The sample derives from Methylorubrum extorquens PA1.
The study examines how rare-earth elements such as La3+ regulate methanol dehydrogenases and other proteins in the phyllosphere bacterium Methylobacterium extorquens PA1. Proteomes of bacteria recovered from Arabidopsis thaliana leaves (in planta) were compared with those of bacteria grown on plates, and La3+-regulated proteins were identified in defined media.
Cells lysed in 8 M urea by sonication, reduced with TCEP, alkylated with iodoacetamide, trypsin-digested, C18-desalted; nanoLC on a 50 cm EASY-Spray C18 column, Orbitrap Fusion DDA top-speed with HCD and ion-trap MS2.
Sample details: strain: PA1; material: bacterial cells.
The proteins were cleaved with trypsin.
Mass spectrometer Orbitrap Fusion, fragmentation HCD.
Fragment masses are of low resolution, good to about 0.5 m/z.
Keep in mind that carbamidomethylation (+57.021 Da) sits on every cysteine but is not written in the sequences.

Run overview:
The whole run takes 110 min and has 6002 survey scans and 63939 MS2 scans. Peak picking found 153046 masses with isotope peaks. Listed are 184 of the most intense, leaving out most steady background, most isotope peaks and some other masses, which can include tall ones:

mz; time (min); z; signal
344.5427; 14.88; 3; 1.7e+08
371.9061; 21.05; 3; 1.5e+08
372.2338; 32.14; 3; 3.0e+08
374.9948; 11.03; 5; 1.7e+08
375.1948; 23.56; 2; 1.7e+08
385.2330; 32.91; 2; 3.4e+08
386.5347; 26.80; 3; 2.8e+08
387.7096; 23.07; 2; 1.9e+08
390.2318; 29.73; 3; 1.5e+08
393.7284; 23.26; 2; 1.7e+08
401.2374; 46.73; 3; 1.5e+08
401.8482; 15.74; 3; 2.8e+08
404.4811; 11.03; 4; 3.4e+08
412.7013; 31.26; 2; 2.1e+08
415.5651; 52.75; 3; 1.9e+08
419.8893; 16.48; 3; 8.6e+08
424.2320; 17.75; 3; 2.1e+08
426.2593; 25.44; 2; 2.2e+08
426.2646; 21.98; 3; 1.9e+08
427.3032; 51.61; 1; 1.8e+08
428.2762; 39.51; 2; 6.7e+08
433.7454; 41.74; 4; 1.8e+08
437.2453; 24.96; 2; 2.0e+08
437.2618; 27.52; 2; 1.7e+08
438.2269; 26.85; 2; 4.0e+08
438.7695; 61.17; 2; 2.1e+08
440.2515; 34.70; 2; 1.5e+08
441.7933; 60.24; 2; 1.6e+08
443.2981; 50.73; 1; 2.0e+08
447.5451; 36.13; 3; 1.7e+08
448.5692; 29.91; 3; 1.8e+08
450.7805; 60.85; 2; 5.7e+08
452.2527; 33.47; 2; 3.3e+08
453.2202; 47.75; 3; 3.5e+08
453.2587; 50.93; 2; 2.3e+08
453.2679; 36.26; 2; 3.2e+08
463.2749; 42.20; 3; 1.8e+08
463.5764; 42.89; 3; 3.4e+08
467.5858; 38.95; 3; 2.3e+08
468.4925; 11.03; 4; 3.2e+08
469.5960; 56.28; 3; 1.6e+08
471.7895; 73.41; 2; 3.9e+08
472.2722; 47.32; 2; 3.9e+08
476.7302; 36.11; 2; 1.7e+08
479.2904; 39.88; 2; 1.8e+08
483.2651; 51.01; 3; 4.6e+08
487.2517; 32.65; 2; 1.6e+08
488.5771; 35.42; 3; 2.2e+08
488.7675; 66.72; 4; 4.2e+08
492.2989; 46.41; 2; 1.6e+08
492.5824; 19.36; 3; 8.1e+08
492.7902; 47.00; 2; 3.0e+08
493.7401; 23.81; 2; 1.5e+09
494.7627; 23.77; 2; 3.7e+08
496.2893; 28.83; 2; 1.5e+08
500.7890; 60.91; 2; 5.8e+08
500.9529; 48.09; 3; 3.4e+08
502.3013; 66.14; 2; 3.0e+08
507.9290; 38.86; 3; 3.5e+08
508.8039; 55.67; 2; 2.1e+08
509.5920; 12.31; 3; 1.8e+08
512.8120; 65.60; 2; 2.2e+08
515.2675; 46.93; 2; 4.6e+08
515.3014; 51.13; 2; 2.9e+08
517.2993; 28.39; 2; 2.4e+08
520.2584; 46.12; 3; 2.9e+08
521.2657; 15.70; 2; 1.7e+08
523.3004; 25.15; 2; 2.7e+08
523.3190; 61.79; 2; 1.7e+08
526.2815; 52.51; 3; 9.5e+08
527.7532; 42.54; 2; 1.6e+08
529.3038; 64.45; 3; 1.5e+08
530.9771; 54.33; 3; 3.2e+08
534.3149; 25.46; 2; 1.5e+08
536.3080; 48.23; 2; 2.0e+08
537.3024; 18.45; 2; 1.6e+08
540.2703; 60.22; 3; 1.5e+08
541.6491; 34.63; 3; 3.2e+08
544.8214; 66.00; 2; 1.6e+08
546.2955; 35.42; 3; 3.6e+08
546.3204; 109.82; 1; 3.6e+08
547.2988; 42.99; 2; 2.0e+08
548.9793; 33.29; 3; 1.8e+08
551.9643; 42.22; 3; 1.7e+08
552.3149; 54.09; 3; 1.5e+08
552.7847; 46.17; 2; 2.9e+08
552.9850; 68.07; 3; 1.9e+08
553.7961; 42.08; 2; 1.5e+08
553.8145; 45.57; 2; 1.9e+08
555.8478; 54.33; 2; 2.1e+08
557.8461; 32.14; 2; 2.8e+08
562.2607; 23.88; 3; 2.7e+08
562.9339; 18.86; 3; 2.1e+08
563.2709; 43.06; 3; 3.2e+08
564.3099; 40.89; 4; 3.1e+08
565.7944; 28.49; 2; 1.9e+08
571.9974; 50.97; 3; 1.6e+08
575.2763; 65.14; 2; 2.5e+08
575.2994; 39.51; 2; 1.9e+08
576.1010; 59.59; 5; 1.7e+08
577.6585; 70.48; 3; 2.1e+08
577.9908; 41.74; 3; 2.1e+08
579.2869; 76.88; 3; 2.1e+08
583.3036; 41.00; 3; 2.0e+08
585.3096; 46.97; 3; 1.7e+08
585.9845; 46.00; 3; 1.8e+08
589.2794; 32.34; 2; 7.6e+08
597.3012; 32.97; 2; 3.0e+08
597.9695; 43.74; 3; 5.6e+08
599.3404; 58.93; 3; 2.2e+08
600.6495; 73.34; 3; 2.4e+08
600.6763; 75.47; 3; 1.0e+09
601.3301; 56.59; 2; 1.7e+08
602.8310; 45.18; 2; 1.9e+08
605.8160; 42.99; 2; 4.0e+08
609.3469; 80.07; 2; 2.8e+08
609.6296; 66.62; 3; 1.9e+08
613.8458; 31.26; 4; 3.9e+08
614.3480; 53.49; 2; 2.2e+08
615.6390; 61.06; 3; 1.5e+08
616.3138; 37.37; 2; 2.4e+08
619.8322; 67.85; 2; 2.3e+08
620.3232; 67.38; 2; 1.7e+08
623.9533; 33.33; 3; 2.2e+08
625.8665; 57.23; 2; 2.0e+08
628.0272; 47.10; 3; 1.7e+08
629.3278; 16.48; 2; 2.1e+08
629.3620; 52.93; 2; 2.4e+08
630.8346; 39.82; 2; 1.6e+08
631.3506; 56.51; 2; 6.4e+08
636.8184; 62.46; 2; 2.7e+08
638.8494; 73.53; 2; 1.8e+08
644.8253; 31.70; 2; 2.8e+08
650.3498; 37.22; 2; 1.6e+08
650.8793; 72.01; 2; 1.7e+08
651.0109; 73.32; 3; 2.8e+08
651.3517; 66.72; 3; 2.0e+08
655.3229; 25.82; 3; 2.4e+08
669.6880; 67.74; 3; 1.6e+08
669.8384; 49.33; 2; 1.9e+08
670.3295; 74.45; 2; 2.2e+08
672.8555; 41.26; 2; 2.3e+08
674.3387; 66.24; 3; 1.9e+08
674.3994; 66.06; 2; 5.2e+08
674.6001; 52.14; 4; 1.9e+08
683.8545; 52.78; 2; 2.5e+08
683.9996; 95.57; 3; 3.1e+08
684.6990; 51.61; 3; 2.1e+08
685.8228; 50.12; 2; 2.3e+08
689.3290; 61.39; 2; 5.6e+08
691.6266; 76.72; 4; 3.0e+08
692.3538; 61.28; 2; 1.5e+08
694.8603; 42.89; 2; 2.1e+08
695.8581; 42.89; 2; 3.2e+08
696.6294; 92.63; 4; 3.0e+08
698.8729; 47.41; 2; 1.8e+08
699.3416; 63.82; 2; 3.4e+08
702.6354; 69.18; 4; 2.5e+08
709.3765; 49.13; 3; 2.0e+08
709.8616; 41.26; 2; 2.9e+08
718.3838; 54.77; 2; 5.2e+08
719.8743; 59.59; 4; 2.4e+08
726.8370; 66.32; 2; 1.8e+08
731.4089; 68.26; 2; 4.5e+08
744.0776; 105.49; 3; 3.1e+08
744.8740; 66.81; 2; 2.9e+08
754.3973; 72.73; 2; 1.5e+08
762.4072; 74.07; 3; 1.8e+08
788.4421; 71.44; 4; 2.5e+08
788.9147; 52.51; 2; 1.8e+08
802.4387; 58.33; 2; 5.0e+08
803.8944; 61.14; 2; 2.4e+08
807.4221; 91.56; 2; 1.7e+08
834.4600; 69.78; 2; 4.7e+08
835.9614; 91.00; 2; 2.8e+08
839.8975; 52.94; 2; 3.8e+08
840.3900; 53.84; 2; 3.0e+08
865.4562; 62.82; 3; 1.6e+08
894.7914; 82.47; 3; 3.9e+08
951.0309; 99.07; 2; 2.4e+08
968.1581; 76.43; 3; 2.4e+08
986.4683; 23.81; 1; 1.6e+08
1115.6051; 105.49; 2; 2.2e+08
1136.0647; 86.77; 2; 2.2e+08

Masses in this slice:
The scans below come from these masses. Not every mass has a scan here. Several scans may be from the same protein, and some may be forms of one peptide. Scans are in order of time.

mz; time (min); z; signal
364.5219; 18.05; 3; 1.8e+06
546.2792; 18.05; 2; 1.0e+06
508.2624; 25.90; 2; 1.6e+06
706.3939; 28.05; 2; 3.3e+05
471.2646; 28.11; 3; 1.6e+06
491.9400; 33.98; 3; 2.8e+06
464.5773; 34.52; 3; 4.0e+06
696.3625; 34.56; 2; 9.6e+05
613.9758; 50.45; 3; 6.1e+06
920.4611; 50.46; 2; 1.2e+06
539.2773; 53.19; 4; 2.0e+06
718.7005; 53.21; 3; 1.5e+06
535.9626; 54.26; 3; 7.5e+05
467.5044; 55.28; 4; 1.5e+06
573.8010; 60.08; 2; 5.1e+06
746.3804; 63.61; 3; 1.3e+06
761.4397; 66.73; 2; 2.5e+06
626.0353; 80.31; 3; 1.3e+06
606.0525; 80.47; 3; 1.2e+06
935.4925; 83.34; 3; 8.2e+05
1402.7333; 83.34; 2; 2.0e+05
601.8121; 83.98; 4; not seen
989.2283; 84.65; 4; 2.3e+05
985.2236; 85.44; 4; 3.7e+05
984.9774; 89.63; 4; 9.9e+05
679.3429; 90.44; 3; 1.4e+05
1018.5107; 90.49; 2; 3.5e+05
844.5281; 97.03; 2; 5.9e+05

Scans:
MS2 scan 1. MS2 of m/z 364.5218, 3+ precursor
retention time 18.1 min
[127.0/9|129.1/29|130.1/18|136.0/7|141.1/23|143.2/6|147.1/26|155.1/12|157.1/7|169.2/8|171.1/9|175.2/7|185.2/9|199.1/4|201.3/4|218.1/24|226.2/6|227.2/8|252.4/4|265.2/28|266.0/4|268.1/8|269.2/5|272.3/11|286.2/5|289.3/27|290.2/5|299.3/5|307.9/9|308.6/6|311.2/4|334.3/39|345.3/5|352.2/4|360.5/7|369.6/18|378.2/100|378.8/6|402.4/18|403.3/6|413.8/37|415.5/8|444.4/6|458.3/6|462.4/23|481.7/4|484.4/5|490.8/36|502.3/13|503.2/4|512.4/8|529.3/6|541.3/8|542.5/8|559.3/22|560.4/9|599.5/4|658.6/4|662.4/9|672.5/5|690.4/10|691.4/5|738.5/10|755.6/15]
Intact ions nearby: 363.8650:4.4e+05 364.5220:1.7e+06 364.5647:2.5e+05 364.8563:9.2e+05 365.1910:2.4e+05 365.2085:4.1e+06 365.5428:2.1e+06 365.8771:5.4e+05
Possible identities: {"ERTDGMLAAK": 0.99}
Source protein: Toluene tolerance protein (BK022_15505, A0A1S1P7T9, Methylorubrum extorquens)
Identified fragments:
129.1	y1-H2O
289.3	y3
147.1	y1
218.1	y2
559.3	b5
402.4	y4
502.3	b4
272.3	y3-NH3
690.4	b6
560.4	b5 13C
403.3	y4 13C
691.4	b6 13C
286.2	b2
484.4	b4-H2O
503.2	b4 13C

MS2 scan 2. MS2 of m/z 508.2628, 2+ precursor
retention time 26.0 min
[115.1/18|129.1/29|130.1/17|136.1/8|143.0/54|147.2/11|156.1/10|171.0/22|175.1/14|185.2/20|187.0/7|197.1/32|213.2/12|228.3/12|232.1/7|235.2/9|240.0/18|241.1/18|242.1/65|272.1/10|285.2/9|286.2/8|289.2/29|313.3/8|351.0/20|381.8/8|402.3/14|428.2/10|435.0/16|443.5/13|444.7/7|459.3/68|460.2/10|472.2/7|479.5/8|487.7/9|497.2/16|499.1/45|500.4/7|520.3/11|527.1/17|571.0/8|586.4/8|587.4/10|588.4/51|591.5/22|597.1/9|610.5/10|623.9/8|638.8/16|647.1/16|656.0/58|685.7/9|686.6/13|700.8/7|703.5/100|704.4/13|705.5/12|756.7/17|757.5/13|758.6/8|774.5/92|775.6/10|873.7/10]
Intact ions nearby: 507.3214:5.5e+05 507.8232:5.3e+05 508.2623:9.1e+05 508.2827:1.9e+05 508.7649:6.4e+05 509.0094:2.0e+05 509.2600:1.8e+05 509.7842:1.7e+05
Possible identities: {"AAVADEGLGGR": 0.99}
Source protein: Alpha-2-macroglobulin family protein (KEC54_08140, A0AAX3WL24, Methylorubrum extorquens)
Identified fragments:
703.5	y7
774.5	y8
459.3	y5
242.1	b3
143.0	b2
588.4	y6
499.1	parent-H2O²⁺
289.2	y3
115.1	a2
402.3	y4
175.1	y1
704.4	y7 13C
775.6	y8 13C
873.7	y9
428.2	b5
460.2	y5 13C
272.1	y3-NH3
285.2	a4
586.4	a7
313.3	b4
232.1	y2

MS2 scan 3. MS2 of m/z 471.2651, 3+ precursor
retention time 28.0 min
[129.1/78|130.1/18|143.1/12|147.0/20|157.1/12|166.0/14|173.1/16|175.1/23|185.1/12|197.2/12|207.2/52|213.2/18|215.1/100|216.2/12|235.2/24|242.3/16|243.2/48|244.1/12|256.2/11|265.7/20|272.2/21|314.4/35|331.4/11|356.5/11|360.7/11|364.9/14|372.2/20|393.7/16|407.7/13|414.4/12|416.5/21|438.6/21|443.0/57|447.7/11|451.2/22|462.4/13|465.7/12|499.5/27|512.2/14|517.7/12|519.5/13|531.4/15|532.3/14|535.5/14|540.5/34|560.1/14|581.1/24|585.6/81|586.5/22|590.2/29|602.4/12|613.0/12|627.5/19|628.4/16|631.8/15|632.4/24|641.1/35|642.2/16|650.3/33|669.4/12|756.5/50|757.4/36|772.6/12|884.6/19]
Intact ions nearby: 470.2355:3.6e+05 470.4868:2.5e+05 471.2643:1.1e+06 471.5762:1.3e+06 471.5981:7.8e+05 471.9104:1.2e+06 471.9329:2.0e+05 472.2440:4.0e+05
Possible identities: {"LETALKSEAPPGAK": 0.99}
Source protein: Alpha-2-macroglobulin family protein (KEC54_08140, A0AAX3WL24, Methylorubrum extorquens)
Identified fragments:
215.1	a2
585.6	y12²⁺
129.1	y1-H2O
443.0	y9²⁺
756.5	y8
243.2	b2
540.5	y6
650.3	y13²⁺
499.5	y10²⁺
147.0	y1
372.2	y4
884.6	y9
465.7	parent-H2O³⁺
669.4	y7

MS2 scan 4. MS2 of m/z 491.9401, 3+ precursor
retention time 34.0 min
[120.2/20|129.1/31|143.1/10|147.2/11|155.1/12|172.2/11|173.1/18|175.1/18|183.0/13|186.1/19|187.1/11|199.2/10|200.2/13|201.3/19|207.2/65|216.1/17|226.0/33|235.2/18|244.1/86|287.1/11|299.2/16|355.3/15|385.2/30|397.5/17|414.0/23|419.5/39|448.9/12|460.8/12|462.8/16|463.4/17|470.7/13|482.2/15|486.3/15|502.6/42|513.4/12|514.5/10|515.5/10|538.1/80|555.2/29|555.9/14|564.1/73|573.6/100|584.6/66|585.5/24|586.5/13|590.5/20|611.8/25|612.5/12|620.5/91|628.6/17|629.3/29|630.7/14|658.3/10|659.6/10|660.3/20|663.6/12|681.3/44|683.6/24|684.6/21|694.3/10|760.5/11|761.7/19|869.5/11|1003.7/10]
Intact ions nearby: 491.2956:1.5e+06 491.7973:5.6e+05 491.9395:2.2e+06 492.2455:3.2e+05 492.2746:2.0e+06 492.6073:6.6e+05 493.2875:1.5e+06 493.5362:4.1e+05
Possible identities: {"LSQAAGGKFQIEPK": 0.99}
Source protein: Toluene tolerance protein (BK022_15505, A0A1S1P7T9, Methylorubrum extorquens)
Identified fragments:
573.6	y11²⁺
244.1	y2
538.1	y10²⁺
681.3	y13²⁺
502.6	y9²⁺
129.1	y1-H2O
120.2	imm F
201.3	b2
761.7	y6
355.3	y3-H2O
147.2	y1
1003.7	y9

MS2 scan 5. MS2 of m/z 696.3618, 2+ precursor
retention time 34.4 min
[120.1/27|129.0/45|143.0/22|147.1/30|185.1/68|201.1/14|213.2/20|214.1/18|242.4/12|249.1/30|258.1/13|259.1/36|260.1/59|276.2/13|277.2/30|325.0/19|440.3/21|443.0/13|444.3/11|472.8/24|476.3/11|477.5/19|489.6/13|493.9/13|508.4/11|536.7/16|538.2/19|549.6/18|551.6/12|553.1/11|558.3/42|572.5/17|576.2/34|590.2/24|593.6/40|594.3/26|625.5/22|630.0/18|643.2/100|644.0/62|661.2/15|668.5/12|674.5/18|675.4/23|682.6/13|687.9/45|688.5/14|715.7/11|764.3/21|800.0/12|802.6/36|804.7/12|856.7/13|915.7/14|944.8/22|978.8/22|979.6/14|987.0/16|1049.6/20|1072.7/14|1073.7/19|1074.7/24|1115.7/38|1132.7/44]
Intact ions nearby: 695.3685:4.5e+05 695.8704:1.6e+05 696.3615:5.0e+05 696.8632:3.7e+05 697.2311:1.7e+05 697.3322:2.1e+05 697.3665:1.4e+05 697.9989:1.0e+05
Possible identities: {"FEEALKNGAGDLK": 0.99}
Source protein: Toluene tolerance protein (BK022_15505, A0A1S1P7T9, Methylorubrum extorquens)
Identified fragments:
260.1	y2
129.0	y1-H2O
1132.7	b11
558.3	y11²⁺
1115.7	y11
259.1	b2-H2O
802.6	y8
147.1	y1
277.2	b2
249.1	a2
590.2	b5
477.5	b4
674.5	y7
915.7	y9
493.9	y10²⁺

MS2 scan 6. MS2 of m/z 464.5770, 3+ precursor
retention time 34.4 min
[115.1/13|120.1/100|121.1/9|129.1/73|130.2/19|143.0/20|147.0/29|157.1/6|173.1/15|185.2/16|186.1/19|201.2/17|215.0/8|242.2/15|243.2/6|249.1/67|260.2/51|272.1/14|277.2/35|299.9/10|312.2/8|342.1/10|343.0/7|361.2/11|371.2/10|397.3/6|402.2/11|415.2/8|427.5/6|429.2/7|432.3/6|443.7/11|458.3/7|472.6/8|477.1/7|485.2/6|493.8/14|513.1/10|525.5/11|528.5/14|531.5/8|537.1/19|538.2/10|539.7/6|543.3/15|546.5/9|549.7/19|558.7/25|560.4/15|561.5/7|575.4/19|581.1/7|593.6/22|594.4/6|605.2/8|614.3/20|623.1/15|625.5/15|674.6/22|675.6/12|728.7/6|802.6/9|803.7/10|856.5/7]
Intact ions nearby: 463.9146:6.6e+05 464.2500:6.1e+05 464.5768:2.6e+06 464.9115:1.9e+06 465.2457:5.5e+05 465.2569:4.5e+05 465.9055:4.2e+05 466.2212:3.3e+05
The same neutral mass as scan 5, in a different charge state and at about the same time. Recurring here: that scan's b2, b4, y1, y2, y7, y8 and y10²⁺.
Possible identities: {"FEEALKNGAGDLK": 0.99}
Source protein: Toluene tolerance protein (BK022_15505, A0A1S1P7T9, Methylorubrum extorquens)
Identified fragments:
120.1	imm F
129.1	y1-H2O
249.1	a2
260.2	y2
277.2	b2
147.0	y1
674.6	y7
560.4	y6
242.2	y2-H2O
493.8	y10²⁺
675.6	y7 13C
402.2	y8²⁺
802.6	y8
415.2	y4-NH3
458.3	y9²⁺
477.1	b4
561.5	y6 13C
432.3	y4

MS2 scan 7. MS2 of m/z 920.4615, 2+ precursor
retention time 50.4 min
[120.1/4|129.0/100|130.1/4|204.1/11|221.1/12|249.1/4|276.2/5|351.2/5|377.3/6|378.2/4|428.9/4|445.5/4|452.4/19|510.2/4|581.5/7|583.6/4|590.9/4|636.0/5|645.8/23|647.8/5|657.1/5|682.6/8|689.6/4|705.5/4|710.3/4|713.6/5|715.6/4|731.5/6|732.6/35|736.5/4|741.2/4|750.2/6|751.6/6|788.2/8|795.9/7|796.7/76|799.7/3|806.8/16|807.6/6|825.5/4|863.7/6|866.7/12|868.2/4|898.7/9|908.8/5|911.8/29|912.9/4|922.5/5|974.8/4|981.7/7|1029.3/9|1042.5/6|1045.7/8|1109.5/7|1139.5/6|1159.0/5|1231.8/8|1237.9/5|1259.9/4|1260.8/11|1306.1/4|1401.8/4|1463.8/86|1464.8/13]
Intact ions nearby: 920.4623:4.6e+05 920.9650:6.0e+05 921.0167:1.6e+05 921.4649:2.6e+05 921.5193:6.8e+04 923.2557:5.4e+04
Possible identities: {"TFKPEQQDALTETFGK": 0.99}
Source protein: Toluene tolerance protein (BK022_15505, A0A1S1P7T9, Methylorubrum extorquens)
Identified fragments:
1463.8	y13
796.7	y14²⁺
732.6	y13²⁺
911.8	parent-H2O²⁺
452.4	y4
1464.8	y13 13C
221.1	a2
866.7	y8
204.1	y2
1045.7	b9
682.6	y6
1231.8	a11
981.7	y9
581.5	y5
377.3	b3
731.5	b6
351.2	y3
713.6	b6-H2O
1237.9	y11
1259.9	b11
974.8	b8
120.1	imm F
249.1	b2

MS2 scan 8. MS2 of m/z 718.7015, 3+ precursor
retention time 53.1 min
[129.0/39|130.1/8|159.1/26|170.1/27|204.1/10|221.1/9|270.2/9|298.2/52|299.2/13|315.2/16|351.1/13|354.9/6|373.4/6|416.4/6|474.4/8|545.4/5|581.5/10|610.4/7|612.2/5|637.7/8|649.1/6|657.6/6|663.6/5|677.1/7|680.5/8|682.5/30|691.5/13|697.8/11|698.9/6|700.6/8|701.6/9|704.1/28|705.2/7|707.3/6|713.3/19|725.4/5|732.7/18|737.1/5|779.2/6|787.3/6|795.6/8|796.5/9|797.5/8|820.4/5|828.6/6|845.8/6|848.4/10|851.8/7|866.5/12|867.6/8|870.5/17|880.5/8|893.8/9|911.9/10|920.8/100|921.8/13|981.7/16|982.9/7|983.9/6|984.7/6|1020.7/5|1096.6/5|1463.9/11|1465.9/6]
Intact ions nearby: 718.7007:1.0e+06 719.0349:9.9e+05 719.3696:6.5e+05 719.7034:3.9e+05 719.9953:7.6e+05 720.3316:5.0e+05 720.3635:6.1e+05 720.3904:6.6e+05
Relative to scan 7, this peptide measures about 314.17 Da heavier. The peaks in common include scan 7's y3, y5, y6, y8, y9, y13, y13²⁺ and y14²⁺. Shifted by that mass: scan 7's b3 to 691.5 (b5 here).
Possible identities: {"WKTFKPEQQDALTETFGK": 0.99}
Source protein: Toluene tolerance protein (BK022_15505, A0A1S1P7T9, Methylorubrum extorquens)
Identified fragments:
920.8	y16²⁺
298.2	b2-NH3
129.0	y1-H2O
682.5	y6
159.1	imm W
732.7	y13²⁺
315.2	b2
981.7	y9
351.1	y3
691.5	b5
866.5	y8
1463.9	y13
848.4	y8-H2O
204.1	y2
581.5	y5
796.5	y14²⁺
893.8	b15-H2O²⁺
795.6	y7
680.5	b11²⁺
867.6	y8 13C
610.4	y11-H2O²⁺
416.4	b3
737.1	b12²⁺
545.4	b4-H2O

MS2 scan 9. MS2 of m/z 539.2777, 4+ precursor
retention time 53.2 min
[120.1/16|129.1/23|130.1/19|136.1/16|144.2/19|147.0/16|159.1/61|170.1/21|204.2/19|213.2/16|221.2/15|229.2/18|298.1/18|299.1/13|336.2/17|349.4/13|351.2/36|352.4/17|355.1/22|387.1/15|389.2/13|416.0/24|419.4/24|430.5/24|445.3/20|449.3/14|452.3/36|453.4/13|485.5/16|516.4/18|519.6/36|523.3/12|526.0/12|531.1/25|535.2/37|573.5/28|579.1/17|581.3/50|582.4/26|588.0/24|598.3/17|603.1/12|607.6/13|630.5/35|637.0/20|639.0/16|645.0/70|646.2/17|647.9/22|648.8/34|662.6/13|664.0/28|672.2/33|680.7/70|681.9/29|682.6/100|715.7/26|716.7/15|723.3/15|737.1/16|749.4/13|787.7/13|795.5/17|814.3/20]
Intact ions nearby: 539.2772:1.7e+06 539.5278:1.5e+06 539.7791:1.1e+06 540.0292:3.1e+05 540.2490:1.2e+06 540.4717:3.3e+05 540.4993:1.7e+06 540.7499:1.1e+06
The same neutral mass as scan 8, in a different charge state and at about the same time. Shared peaks include that scan's b11²⁺, b12²⁺, y2, y3, y5, y6 and y7.
Possible identities: {"WKTFKPEQQDALTETFGK": 0.99}
Source protein: Toluene tolerance protein (BK022_15505, A0A1S1P7T9, Methylorubrum extorquens)
Identified fragments:
682.6	y6
645.0	b10²⁺
680.7	b11²⁺
159.1	imm W
581.3	y5
452.3	y4
351.2	y3
129.1	y1-H2O
204.2	y2
298.1	b2-NH3
795.5	y7
147.0	y1
737.1	b12²⁺
120.1	imm F
453.4	y4 13C
523.3	b8²⁺

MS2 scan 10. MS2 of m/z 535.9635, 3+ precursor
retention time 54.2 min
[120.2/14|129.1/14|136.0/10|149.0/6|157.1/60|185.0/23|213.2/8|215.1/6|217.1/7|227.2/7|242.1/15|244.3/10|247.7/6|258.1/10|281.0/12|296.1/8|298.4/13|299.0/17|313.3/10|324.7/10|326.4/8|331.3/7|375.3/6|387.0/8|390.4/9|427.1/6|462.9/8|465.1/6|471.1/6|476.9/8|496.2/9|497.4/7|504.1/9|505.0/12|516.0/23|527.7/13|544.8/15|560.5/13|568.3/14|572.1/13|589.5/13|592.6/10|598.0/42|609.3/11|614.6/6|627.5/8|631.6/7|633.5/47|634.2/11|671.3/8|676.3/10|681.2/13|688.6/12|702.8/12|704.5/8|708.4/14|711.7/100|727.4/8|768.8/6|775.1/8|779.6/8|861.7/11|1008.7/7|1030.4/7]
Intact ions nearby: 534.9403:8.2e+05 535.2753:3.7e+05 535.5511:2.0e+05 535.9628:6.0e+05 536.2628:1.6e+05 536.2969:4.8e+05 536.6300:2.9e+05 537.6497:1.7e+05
Possible identities: {"ALGVAWFSVDKEKR": 0.99}
Source protein: Alpha-2-macroglobulin family protein (KEC54_08140, A0AAX3WL24, Methylorubrum extorquens)
Identified fragments:
711.7	y12²⁺
157.1	a2 or y1-H2O
633.5	y10²⁺
598.0	y9²⁺
185.0	b2
242.1	b3
120.2	imm F
560.5	y4
505.0	y8²⁺
727.4	b7-H2O
1008.7	y8

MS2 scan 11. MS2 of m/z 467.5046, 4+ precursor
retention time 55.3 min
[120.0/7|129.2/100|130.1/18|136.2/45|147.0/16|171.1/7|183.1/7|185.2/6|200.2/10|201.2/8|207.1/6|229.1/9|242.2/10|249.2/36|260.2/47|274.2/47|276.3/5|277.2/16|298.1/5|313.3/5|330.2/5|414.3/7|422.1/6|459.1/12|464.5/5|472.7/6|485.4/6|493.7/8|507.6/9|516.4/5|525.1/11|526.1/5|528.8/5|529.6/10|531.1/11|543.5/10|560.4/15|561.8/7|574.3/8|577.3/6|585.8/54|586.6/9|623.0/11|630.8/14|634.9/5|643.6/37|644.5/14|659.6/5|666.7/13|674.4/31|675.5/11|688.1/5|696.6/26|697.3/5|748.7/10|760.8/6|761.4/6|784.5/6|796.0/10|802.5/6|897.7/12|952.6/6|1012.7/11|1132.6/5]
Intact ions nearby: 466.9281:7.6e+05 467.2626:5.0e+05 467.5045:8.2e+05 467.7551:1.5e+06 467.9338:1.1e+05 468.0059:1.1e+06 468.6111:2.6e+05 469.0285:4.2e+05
Against scan 6, the neutral mass is about 475.28 Da heavier. The peaks in common include scan 6's y1, y2, y6, y7, y8 and y10²⁺. Shifted by that mass: that scan's b4 to 952.6 (b8 here).
Possible identities: {"LYAKFEEALKNGAGDLK": 0.99}
Source protein: Toluene tolerance protein (BK022_15505, A0A1S1P7T9, Methylorubrum extorquens)
Identified fragments:
129.2	y1-H2O
585.8	y16³⁺
260.2	y2
136.2	imm Y
249.2	a2
674.4	y7
696.6	y13²⁺
147.0	y1
277.2	b2
560.4	y6
623.0	y12²⁺
675.5	y7 13C
242.2	y2-H2O
507.6	y14³⁺
493.7	y10²⁺
120.0	imm F
414.3	y4-H2O
802.5	y8
952.6	b8
760.8	y14²⁺
784.5	y8-H2O
330.2	b3-H2O

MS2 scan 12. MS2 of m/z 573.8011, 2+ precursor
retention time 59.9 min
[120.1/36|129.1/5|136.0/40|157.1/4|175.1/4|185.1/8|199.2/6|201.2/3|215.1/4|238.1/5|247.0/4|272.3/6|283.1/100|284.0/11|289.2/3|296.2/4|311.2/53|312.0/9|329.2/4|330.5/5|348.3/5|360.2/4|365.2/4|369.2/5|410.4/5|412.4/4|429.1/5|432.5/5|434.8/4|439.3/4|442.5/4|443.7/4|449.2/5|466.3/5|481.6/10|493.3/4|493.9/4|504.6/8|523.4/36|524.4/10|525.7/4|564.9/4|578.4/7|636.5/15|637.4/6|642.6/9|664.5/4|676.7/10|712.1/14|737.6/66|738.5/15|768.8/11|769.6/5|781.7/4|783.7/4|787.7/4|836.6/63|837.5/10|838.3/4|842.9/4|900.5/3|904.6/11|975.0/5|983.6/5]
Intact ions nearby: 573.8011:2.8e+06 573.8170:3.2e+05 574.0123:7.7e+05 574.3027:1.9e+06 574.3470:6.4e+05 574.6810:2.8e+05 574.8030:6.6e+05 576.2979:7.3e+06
Possible identities: {"YFVTLYANR": 0.99}
Source protein: Toluene tolerance protein (BK022_15505, A0A1S1P7T9, Methylorubrum extorquens)
Identified fragments:
283.1	a2
737.6	y6
836.6	y7
311.2	b2
523.4	y4
120.1	imm F
636.5	y5
738.5	y6 13C
524.4	y4 13C
837.5	y7 13C
272.3	y2-NH3
637.4	y5 13C
410.4	b3
983.6	y8
787.7	b6
493.3	b4-H2O
289.2	y2

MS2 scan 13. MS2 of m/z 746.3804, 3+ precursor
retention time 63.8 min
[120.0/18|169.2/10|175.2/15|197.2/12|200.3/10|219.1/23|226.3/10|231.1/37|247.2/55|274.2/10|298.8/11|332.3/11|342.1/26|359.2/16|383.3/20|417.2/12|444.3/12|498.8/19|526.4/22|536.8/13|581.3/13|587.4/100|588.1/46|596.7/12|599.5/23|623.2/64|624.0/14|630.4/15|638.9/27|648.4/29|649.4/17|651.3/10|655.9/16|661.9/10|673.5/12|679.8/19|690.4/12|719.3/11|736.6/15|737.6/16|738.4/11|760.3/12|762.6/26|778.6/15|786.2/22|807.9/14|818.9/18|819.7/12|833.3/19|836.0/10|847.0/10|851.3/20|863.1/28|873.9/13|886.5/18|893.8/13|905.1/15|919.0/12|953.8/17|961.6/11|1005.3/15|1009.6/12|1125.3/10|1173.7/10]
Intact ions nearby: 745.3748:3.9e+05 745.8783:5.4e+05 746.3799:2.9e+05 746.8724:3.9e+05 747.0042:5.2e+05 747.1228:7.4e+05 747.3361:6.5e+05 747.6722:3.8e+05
Possible identities: no confident match

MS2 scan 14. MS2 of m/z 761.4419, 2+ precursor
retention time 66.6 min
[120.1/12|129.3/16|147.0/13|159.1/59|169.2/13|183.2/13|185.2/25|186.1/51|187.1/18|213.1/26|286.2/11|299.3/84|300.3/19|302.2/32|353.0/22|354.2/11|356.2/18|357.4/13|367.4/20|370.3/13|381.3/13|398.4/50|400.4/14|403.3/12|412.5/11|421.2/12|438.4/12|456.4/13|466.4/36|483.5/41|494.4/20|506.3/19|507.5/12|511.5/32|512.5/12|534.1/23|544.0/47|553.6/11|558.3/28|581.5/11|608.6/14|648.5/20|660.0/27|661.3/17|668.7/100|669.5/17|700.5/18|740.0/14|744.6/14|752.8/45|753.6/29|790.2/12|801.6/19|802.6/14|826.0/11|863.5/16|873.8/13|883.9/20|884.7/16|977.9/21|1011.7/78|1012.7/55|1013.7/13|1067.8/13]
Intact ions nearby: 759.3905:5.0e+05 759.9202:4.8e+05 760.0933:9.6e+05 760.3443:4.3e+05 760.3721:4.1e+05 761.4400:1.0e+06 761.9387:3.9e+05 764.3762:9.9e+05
Possible identities: {"GQLVIPITAAGPGTAR": 0.99}
Source protein: Alpha-2-macroglobulin family protein (KEC54_08140, A0AAX3WL24, Methylorubrum extorquens)
Identified fragments:
299.3	b3
1011.7	y11
1012.7	y11 13C
186.1	b2
398.4	b4
752.8	parent-H2O²⁺
483.5	a5
511.5	b5
558.3	y6
494.4	b5-NH3
801.6	y9
506.3	y11²⁺
700.5	y8
608.6	b6
169.2	b2-NH3
370.3	a4
381.3	b4-NH3
512.5	b5 13C

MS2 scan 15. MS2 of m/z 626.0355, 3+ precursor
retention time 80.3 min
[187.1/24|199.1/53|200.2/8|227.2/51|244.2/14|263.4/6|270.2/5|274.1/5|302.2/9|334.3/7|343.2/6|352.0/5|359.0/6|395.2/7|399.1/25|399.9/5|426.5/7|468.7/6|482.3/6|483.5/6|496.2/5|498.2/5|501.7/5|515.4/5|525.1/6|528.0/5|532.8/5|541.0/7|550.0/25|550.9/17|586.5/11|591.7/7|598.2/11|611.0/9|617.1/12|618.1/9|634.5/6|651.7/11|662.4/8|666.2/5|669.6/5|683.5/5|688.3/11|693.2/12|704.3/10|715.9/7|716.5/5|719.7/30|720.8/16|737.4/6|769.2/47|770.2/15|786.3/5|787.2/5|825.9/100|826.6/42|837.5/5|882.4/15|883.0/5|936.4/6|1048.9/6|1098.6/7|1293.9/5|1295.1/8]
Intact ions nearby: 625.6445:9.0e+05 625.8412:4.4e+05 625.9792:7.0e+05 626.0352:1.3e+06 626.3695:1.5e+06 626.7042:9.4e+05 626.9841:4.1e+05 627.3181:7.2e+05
Possible identities: {"LLLVDRLPAGLEIDNPK": 0.99}
Source protein: Alpha-2-macroglobulin family protein (KEC54_08140, A0AAX3WL24, Methylorubrum extorquens)
Identified fragments:
825.9	y15²⁺
199.1	a2
227.2	b2
769.2	y14²⁺
719.7	y13²⁺
882.4	y16²⁺
244.2	y2
586.5	y5
525.1	b10²⁺

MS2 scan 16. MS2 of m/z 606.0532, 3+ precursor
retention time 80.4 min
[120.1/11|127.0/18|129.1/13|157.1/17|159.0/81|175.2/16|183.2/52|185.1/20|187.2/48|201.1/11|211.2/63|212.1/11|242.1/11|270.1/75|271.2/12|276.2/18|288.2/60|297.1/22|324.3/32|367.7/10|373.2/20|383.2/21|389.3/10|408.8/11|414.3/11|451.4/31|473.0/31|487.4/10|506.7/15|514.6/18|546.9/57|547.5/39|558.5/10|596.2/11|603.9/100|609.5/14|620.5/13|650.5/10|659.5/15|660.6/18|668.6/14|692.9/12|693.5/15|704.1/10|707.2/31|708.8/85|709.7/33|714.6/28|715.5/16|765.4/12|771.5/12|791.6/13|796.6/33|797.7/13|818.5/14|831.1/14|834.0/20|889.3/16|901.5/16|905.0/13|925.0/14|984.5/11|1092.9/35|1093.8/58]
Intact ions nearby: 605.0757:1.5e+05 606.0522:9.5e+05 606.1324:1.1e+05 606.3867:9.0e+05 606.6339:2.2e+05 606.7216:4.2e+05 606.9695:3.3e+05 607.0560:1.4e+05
Possible identities: {"SVTLPILPAQPVLAIRK": 0.99}
Source protein: Alpha-2-macroglobulin family protein (KEC54_08140, A0AAX3WL24, Methylorubrum extorquens)
Identified fragments:
603.9	y11²⁺
708.8	y13²⁺
288.2	b3
546.9	y10²⁺
187.2	b2
1092.9	y10
796.6	y7
473.0	y13³⁺
383.2	b4-H2O
129.1	y1-H2O
797.7	y7 13C
765.4	y14²⁺
487.4	y4

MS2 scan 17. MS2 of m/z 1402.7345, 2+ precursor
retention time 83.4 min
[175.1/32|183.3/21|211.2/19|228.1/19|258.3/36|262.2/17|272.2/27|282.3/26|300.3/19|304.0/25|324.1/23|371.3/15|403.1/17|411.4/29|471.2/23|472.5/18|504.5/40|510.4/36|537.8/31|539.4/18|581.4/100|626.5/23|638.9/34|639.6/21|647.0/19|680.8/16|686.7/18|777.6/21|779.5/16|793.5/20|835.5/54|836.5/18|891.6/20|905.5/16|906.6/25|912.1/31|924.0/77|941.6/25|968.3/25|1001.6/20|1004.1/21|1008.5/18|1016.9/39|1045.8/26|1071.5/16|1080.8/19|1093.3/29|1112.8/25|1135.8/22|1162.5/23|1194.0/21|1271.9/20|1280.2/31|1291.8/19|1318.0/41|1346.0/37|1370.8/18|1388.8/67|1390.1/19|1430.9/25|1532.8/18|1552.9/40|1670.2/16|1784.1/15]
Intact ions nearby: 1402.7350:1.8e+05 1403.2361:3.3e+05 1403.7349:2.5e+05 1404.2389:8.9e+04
Possible identities: {"EAVPVAIGVQGNPIAPEPAASQGFTVER": 0.99}
Source protein: Alpha-2-macroglobulin family protein (KEC54_08140, A0AAX3WL24, Methylorubrum extorquens)
Identified fragments:
1388.8	y13
835.5	y16²⁺
504.5	y4
1346.0	b14
175.1	y1
272.2	a3
282.3	b3-H2O
906.6	y8-NH3
1162.5	y11
1135.8	b12
183.3	b2-H2O
1291.8	y12
300.3	b3
539.4	a6
1370.8	y13-H2O
1670.2	y16
905.5	y8-H2O
680.8	b7
1784.1	y17

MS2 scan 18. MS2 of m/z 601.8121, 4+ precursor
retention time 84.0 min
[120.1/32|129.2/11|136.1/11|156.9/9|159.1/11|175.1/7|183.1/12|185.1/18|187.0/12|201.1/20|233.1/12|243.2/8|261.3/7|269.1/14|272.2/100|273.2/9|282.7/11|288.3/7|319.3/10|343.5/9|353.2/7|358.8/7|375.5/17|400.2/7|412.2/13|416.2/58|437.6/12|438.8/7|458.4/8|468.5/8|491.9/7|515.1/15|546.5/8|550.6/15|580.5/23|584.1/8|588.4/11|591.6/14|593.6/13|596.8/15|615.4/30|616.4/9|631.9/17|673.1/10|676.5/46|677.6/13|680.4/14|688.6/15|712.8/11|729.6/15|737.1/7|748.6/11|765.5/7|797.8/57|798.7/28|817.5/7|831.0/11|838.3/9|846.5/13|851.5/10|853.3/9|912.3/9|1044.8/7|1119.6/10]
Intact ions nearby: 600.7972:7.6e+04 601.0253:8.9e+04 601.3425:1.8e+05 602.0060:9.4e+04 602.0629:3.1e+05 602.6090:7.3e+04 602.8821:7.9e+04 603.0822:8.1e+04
Possible identities: unassigned

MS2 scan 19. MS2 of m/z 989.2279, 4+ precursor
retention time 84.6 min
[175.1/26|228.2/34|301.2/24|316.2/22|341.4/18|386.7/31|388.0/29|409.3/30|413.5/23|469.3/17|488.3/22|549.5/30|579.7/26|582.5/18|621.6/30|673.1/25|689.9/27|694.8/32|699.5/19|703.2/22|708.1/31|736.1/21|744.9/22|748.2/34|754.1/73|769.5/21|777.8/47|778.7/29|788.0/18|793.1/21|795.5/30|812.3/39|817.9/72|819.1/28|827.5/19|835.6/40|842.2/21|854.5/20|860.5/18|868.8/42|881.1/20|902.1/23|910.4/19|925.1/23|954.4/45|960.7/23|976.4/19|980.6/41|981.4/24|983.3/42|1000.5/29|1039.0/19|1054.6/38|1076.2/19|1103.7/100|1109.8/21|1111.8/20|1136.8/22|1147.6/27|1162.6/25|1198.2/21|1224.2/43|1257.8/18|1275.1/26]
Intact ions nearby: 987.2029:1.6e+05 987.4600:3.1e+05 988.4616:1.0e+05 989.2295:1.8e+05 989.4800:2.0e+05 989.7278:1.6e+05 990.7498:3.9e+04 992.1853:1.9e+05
Possible identities: {"VSNKDGDDSEVDYVVNAGNKVQDVLLNGNVSEVASM[Oxidation]R at M+1": 0.40, "another sequence or form": 0.60}
Source protein: Toluene tolerance protein (BK022_15505, A0A1S1P7T9, Methylorubrum extorquens), if the peptide is right
Identified fragments:
1103.7	b21²⁺
777.8	y22³⁺
868.8	b16²⁺
812.3	b15²⁺
409.3	y3
795.5	y7
1275.1	b24²⁺
175.1	y1
1162.6	y11-NH3
301.2	b3

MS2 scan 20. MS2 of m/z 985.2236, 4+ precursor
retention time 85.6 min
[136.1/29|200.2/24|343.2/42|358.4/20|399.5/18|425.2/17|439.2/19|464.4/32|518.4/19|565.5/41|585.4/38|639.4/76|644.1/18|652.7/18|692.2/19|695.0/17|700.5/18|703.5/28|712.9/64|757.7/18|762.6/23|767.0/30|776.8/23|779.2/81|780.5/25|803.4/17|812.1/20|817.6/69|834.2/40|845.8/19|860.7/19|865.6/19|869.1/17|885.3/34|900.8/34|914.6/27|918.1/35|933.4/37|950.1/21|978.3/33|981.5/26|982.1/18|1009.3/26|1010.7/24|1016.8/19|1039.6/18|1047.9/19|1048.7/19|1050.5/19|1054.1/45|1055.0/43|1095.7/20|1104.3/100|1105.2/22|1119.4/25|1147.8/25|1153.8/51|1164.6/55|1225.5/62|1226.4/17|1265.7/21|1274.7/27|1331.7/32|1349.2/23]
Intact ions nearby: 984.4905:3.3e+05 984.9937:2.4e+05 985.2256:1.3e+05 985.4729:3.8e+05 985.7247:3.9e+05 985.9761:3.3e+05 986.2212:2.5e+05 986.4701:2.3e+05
Possible identities: {"VSNKDGDDSEVDYVVNAGNKVQDVLLNGN[Deamidated]VSEVASMR": 0.50, "VSNKDGDDSEVDYVVNAGNKVQDVLLN[Deamidated]GNVSEVASMR": 0.30, "another sequence or form": 0.20}
Too few site-determining ions to place the modification firmly.
Source protein: Toluene tolerance protein (BK022_15505, A0A1S1P7T9, Methylorubrum extorquens)
Identified fragments (best match):
779.2	y7
639.4	y12²⁺
712.9	b13²⁺
1225.5	b23²⁺
1164.6	y11
1054.1	b20²⁺ or b30³⁺
464.4	y4
136.1	imm Y
1274.7	b24²⁺
762.6	b14²⁺
1265.7	b24-H2O²⁺
812.1	b15²⁺
1050.5	y10
692.2	y6
869.1	b16²⁺

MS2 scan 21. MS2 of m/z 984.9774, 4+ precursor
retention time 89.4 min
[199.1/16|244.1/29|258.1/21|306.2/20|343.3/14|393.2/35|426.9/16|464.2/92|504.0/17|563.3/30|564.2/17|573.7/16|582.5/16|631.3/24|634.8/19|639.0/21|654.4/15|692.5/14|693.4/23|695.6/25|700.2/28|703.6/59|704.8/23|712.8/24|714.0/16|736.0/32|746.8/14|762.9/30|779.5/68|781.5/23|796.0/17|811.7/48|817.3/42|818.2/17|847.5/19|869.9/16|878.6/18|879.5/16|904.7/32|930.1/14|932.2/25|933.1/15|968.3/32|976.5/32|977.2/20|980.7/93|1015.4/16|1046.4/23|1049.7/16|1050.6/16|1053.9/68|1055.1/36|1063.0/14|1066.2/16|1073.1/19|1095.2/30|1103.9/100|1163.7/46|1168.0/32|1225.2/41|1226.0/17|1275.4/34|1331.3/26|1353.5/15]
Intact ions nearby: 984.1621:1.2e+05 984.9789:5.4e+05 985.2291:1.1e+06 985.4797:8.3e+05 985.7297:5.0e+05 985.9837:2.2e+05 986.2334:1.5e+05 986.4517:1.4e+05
Possible identities: {"VSNKDGDDSEVDYVVNAGNKVQDVLLNGNVSEVASMR": 0.99}
Source protein: Toluene tolerance protein (BK022_15505, A0A1S1P7T9, Methylorubrum extorquens)
Identified fragments:
1103.9	b21²⁺
464.2	y4
1053.9	b20²⁺
779.5	y7
1163.7	y11
817.3	b23³⁺
1225.2	b23²⁺
393.2	y3
1168.0	b22²⁺
736.0	b21³⁺
904.7	b17²⁺
563.3	y5
1331.3	b25²⁺
695.6	y13²⁺
631.3	b12²⁺
712.8	b13²⁺
639.0	y12²⁺
306.2	y2
878.6	y8
582.5	y11²⁺
692.5	y6

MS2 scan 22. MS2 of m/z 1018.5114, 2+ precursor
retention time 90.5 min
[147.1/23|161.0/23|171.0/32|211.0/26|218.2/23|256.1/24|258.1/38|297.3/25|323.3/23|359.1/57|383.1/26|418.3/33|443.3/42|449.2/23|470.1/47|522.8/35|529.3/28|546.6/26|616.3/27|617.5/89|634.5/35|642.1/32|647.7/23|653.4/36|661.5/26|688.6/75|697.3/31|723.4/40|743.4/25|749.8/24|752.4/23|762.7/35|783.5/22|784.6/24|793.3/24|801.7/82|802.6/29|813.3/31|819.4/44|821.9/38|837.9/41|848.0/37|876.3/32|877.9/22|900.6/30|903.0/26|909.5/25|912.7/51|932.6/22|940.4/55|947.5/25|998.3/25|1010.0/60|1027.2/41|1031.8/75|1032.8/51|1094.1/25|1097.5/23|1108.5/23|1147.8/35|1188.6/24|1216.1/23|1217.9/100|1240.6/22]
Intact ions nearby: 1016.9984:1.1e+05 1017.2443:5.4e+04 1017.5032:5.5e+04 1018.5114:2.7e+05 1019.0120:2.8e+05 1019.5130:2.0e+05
Possible identities: {"STSTQENAWMVLAAQSLAK": 0.99}
Source protein: Alpha-2-macroglobulin family protein (KEC54_08140, A0AAX3WL24, Methylorubrum extorquens)
Identified fragments:
1217.9	y11
617.5	y6
801.7	y8
1031.8	y10
688.6	y7
1032.8	y10 13C
819.4	b8
634.5	b6
418.3	y4
900.6	y9
616.3	b6-H2O
546.6	y5
784.6	y8-NH3
218.2	y2
147.1	y1

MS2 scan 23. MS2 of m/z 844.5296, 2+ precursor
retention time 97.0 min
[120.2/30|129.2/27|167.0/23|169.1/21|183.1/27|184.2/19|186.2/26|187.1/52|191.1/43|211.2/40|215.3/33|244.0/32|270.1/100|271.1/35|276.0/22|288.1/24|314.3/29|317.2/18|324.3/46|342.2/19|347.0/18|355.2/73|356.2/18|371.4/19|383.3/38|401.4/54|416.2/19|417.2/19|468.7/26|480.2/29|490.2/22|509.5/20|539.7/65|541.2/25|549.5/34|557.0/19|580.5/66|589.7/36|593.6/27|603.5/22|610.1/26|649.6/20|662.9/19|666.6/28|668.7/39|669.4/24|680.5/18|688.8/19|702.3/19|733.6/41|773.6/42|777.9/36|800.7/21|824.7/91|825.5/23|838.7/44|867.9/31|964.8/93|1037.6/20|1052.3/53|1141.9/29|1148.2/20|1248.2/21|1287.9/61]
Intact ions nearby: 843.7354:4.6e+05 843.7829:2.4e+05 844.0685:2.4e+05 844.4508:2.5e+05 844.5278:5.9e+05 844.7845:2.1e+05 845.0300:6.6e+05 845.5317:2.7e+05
Against scan 16, the neutral mass is about 128.09 Da lighter. Recurring here: that scan's b2. Shifted by that mass, divided by the ion's charge: that scan's y7 to 668.7 (y6 here), y10 to 964.8 (y9 here), y11²⁺ to 539.7 (y10²⁺ here).
Possible identities: {"SVTLPILPAQPVLAIR": 0.98}
Source protein: Alpha-2-macroglobulin family protein (KEC54_08140, A0AAX3WL24, Methylorubrum extorquens)
Identified fragments:
270.1	b3-H2O or y2-H2O
964.8	y9
539.7	y10²⁺
1287.9	y12
401.4	b4
187.1	b2
668.7	y6
383.3	b4-H2O
867.9	y8
593.6	b6-H2O
288.1	b3 or y2
169.1	b2-H2O

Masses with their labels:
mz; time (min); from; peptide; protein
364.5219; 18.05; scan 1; ERTDGMLAAK; Toluene tolerance protein (A0A1S1P7T9)
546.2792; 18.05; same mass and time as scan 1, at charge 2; ERTDGMLAAK; Toluene tolerance protein (A0A1S1P7T9)
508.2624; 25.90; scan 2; AAVADEGLGGR; Alpha-2-macroglobulin family protein (A0AAX3WL24)
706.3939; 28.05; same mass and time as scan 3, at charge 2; LETALKSEAPPGAK; Alpha-2-macroglobulin family protein (A0AAX3WL24)
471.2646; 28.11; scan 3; LETALKSEAPPGAK; Alpha-2-macroglobulin family protein (A0AAX3WL24)
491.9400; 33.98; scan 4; LSQAAGGKFQIEPK; Toluene tolerance protein (A0A1S1P7T9)
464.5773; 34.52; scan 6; FEEALKNGAGDLK; Toluene tolerance protein (A0A1S1P7T9)
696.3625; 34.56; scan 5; FEEALKNGAGDLK; Toluene tolerance protein (A0A1S1P7T9)
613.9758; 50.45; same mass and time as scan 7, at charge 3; TFKPEQQDALTETFGK; Toluene tolerance protein (A0A1S1P7T9)
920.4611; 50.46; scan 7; TFKPEQQDALTETFGK; Toluene tolerance protein (A0A1S1P7T9)
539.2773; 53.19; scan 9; WKTFKPEQQDALTETFGK; Toluene tolerance protein (A0A1S1P7T9)
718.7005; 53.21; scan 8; WKTFKPEQQDALTETFGK; Toluene tolerance protein (A0A1S1P7T9)
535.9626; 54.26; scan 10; ALGVAWFSVDKEKR; Alpha-2-macroglobulin family protein (A0AAX3WL24)
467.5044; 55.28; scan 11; LYAKFEEALKNGAGDLK; Toluene tolerance protein (A0A1S1P7T9)
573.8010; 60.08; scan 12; YFVTLYANR; Toluene tolerance protein (A0A1S1P7T9)
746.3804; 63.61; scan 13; not assigned; -
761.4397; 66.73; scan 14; GQLVIPITAAGPGTAR; Alpha-2-macroglobulin family protein (A0AAX3WL24)
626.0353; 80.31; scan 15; LLLVDRLPAGLEIDNPK; Alpha-2-macroglobulin family protein (A0AAX3WL24)
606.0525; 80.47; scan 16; SVTLPILPAQPVLAIRK; Alpha-2-macroglobulin family protein (A0AAX3WL24)
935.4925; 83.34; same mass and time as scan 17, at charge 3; EAVPVAIGVQGNPIAPEPAASQGFTVER; Alpha-2-macroglobulin family protein (A0AAX3WL24)
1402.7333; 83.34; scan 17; EAVPVAIGVQGNPIAPEPAASQGFTVER; Alpha-2-macroglobulin family protein (A0AAX3WL24)
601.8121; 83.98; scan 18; not assigned; -
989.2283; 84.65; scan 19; VSNKDGDDSEVDYVVNAGNKVQDVLLNGNVSEVASM[Oxidation]R at M+1 (only a guess); Toluene tolerance protein (A0A1S1P7T9), if the peptide is right
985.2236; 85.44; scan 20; VSNKDGDDSEVDYVVNAGNKVQDVLLNGN[Deamidated]VSEVASMR (site uncertain); Toluene tolerance protein (A0A1S1P7T9)
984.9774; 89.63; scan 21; VSNKDGDDSEVDYVVNAGNKVQDVLLNGNVSEVASMR; Toluene tolerance protein (A0A1S1P7T9)
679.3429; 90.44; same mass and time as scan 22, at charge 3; STSTQENAWMVLAAQSLAK; Alpha-2-macroglobulin family protein (A0AAX3WL24)
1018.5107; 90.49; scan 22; STSTQENAWMVLAAQSLAK; Alpha-2-macroglobulin family protein (A0AAX3WL24)
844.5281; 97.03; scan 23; SVTLPILPAQPVLAIR; Alpha-2-macroglobulin family protein (A0AAX3WL24)

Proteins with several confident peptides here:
- Scans 1, 4, 5, 6, 7, 8, 9, 11, 12, 20 and 21: 8 peptides of Toluene tolerance protein (BK022_15505, A0A1S1P7T9, Methylorubrum extorquens). These scans cover residues 39-55, 83-123, 137-173 and 193-202 of its 207 residues. Scan 19 may belong here too.
- Scans 2, 3, 10, 14, 15, 16, 17, 22 and 23: 9 peptides of Alpha-2-macroglobulin family protein (KEC54_08140, A0AAX3WL24, Methylorubrum extorquens). These scans cover residues 58-71, 590-600, 761-777, 981-994, 1216-1231, 1542-1560, 1600-1627 and 1665-1681 of its 1768 residues.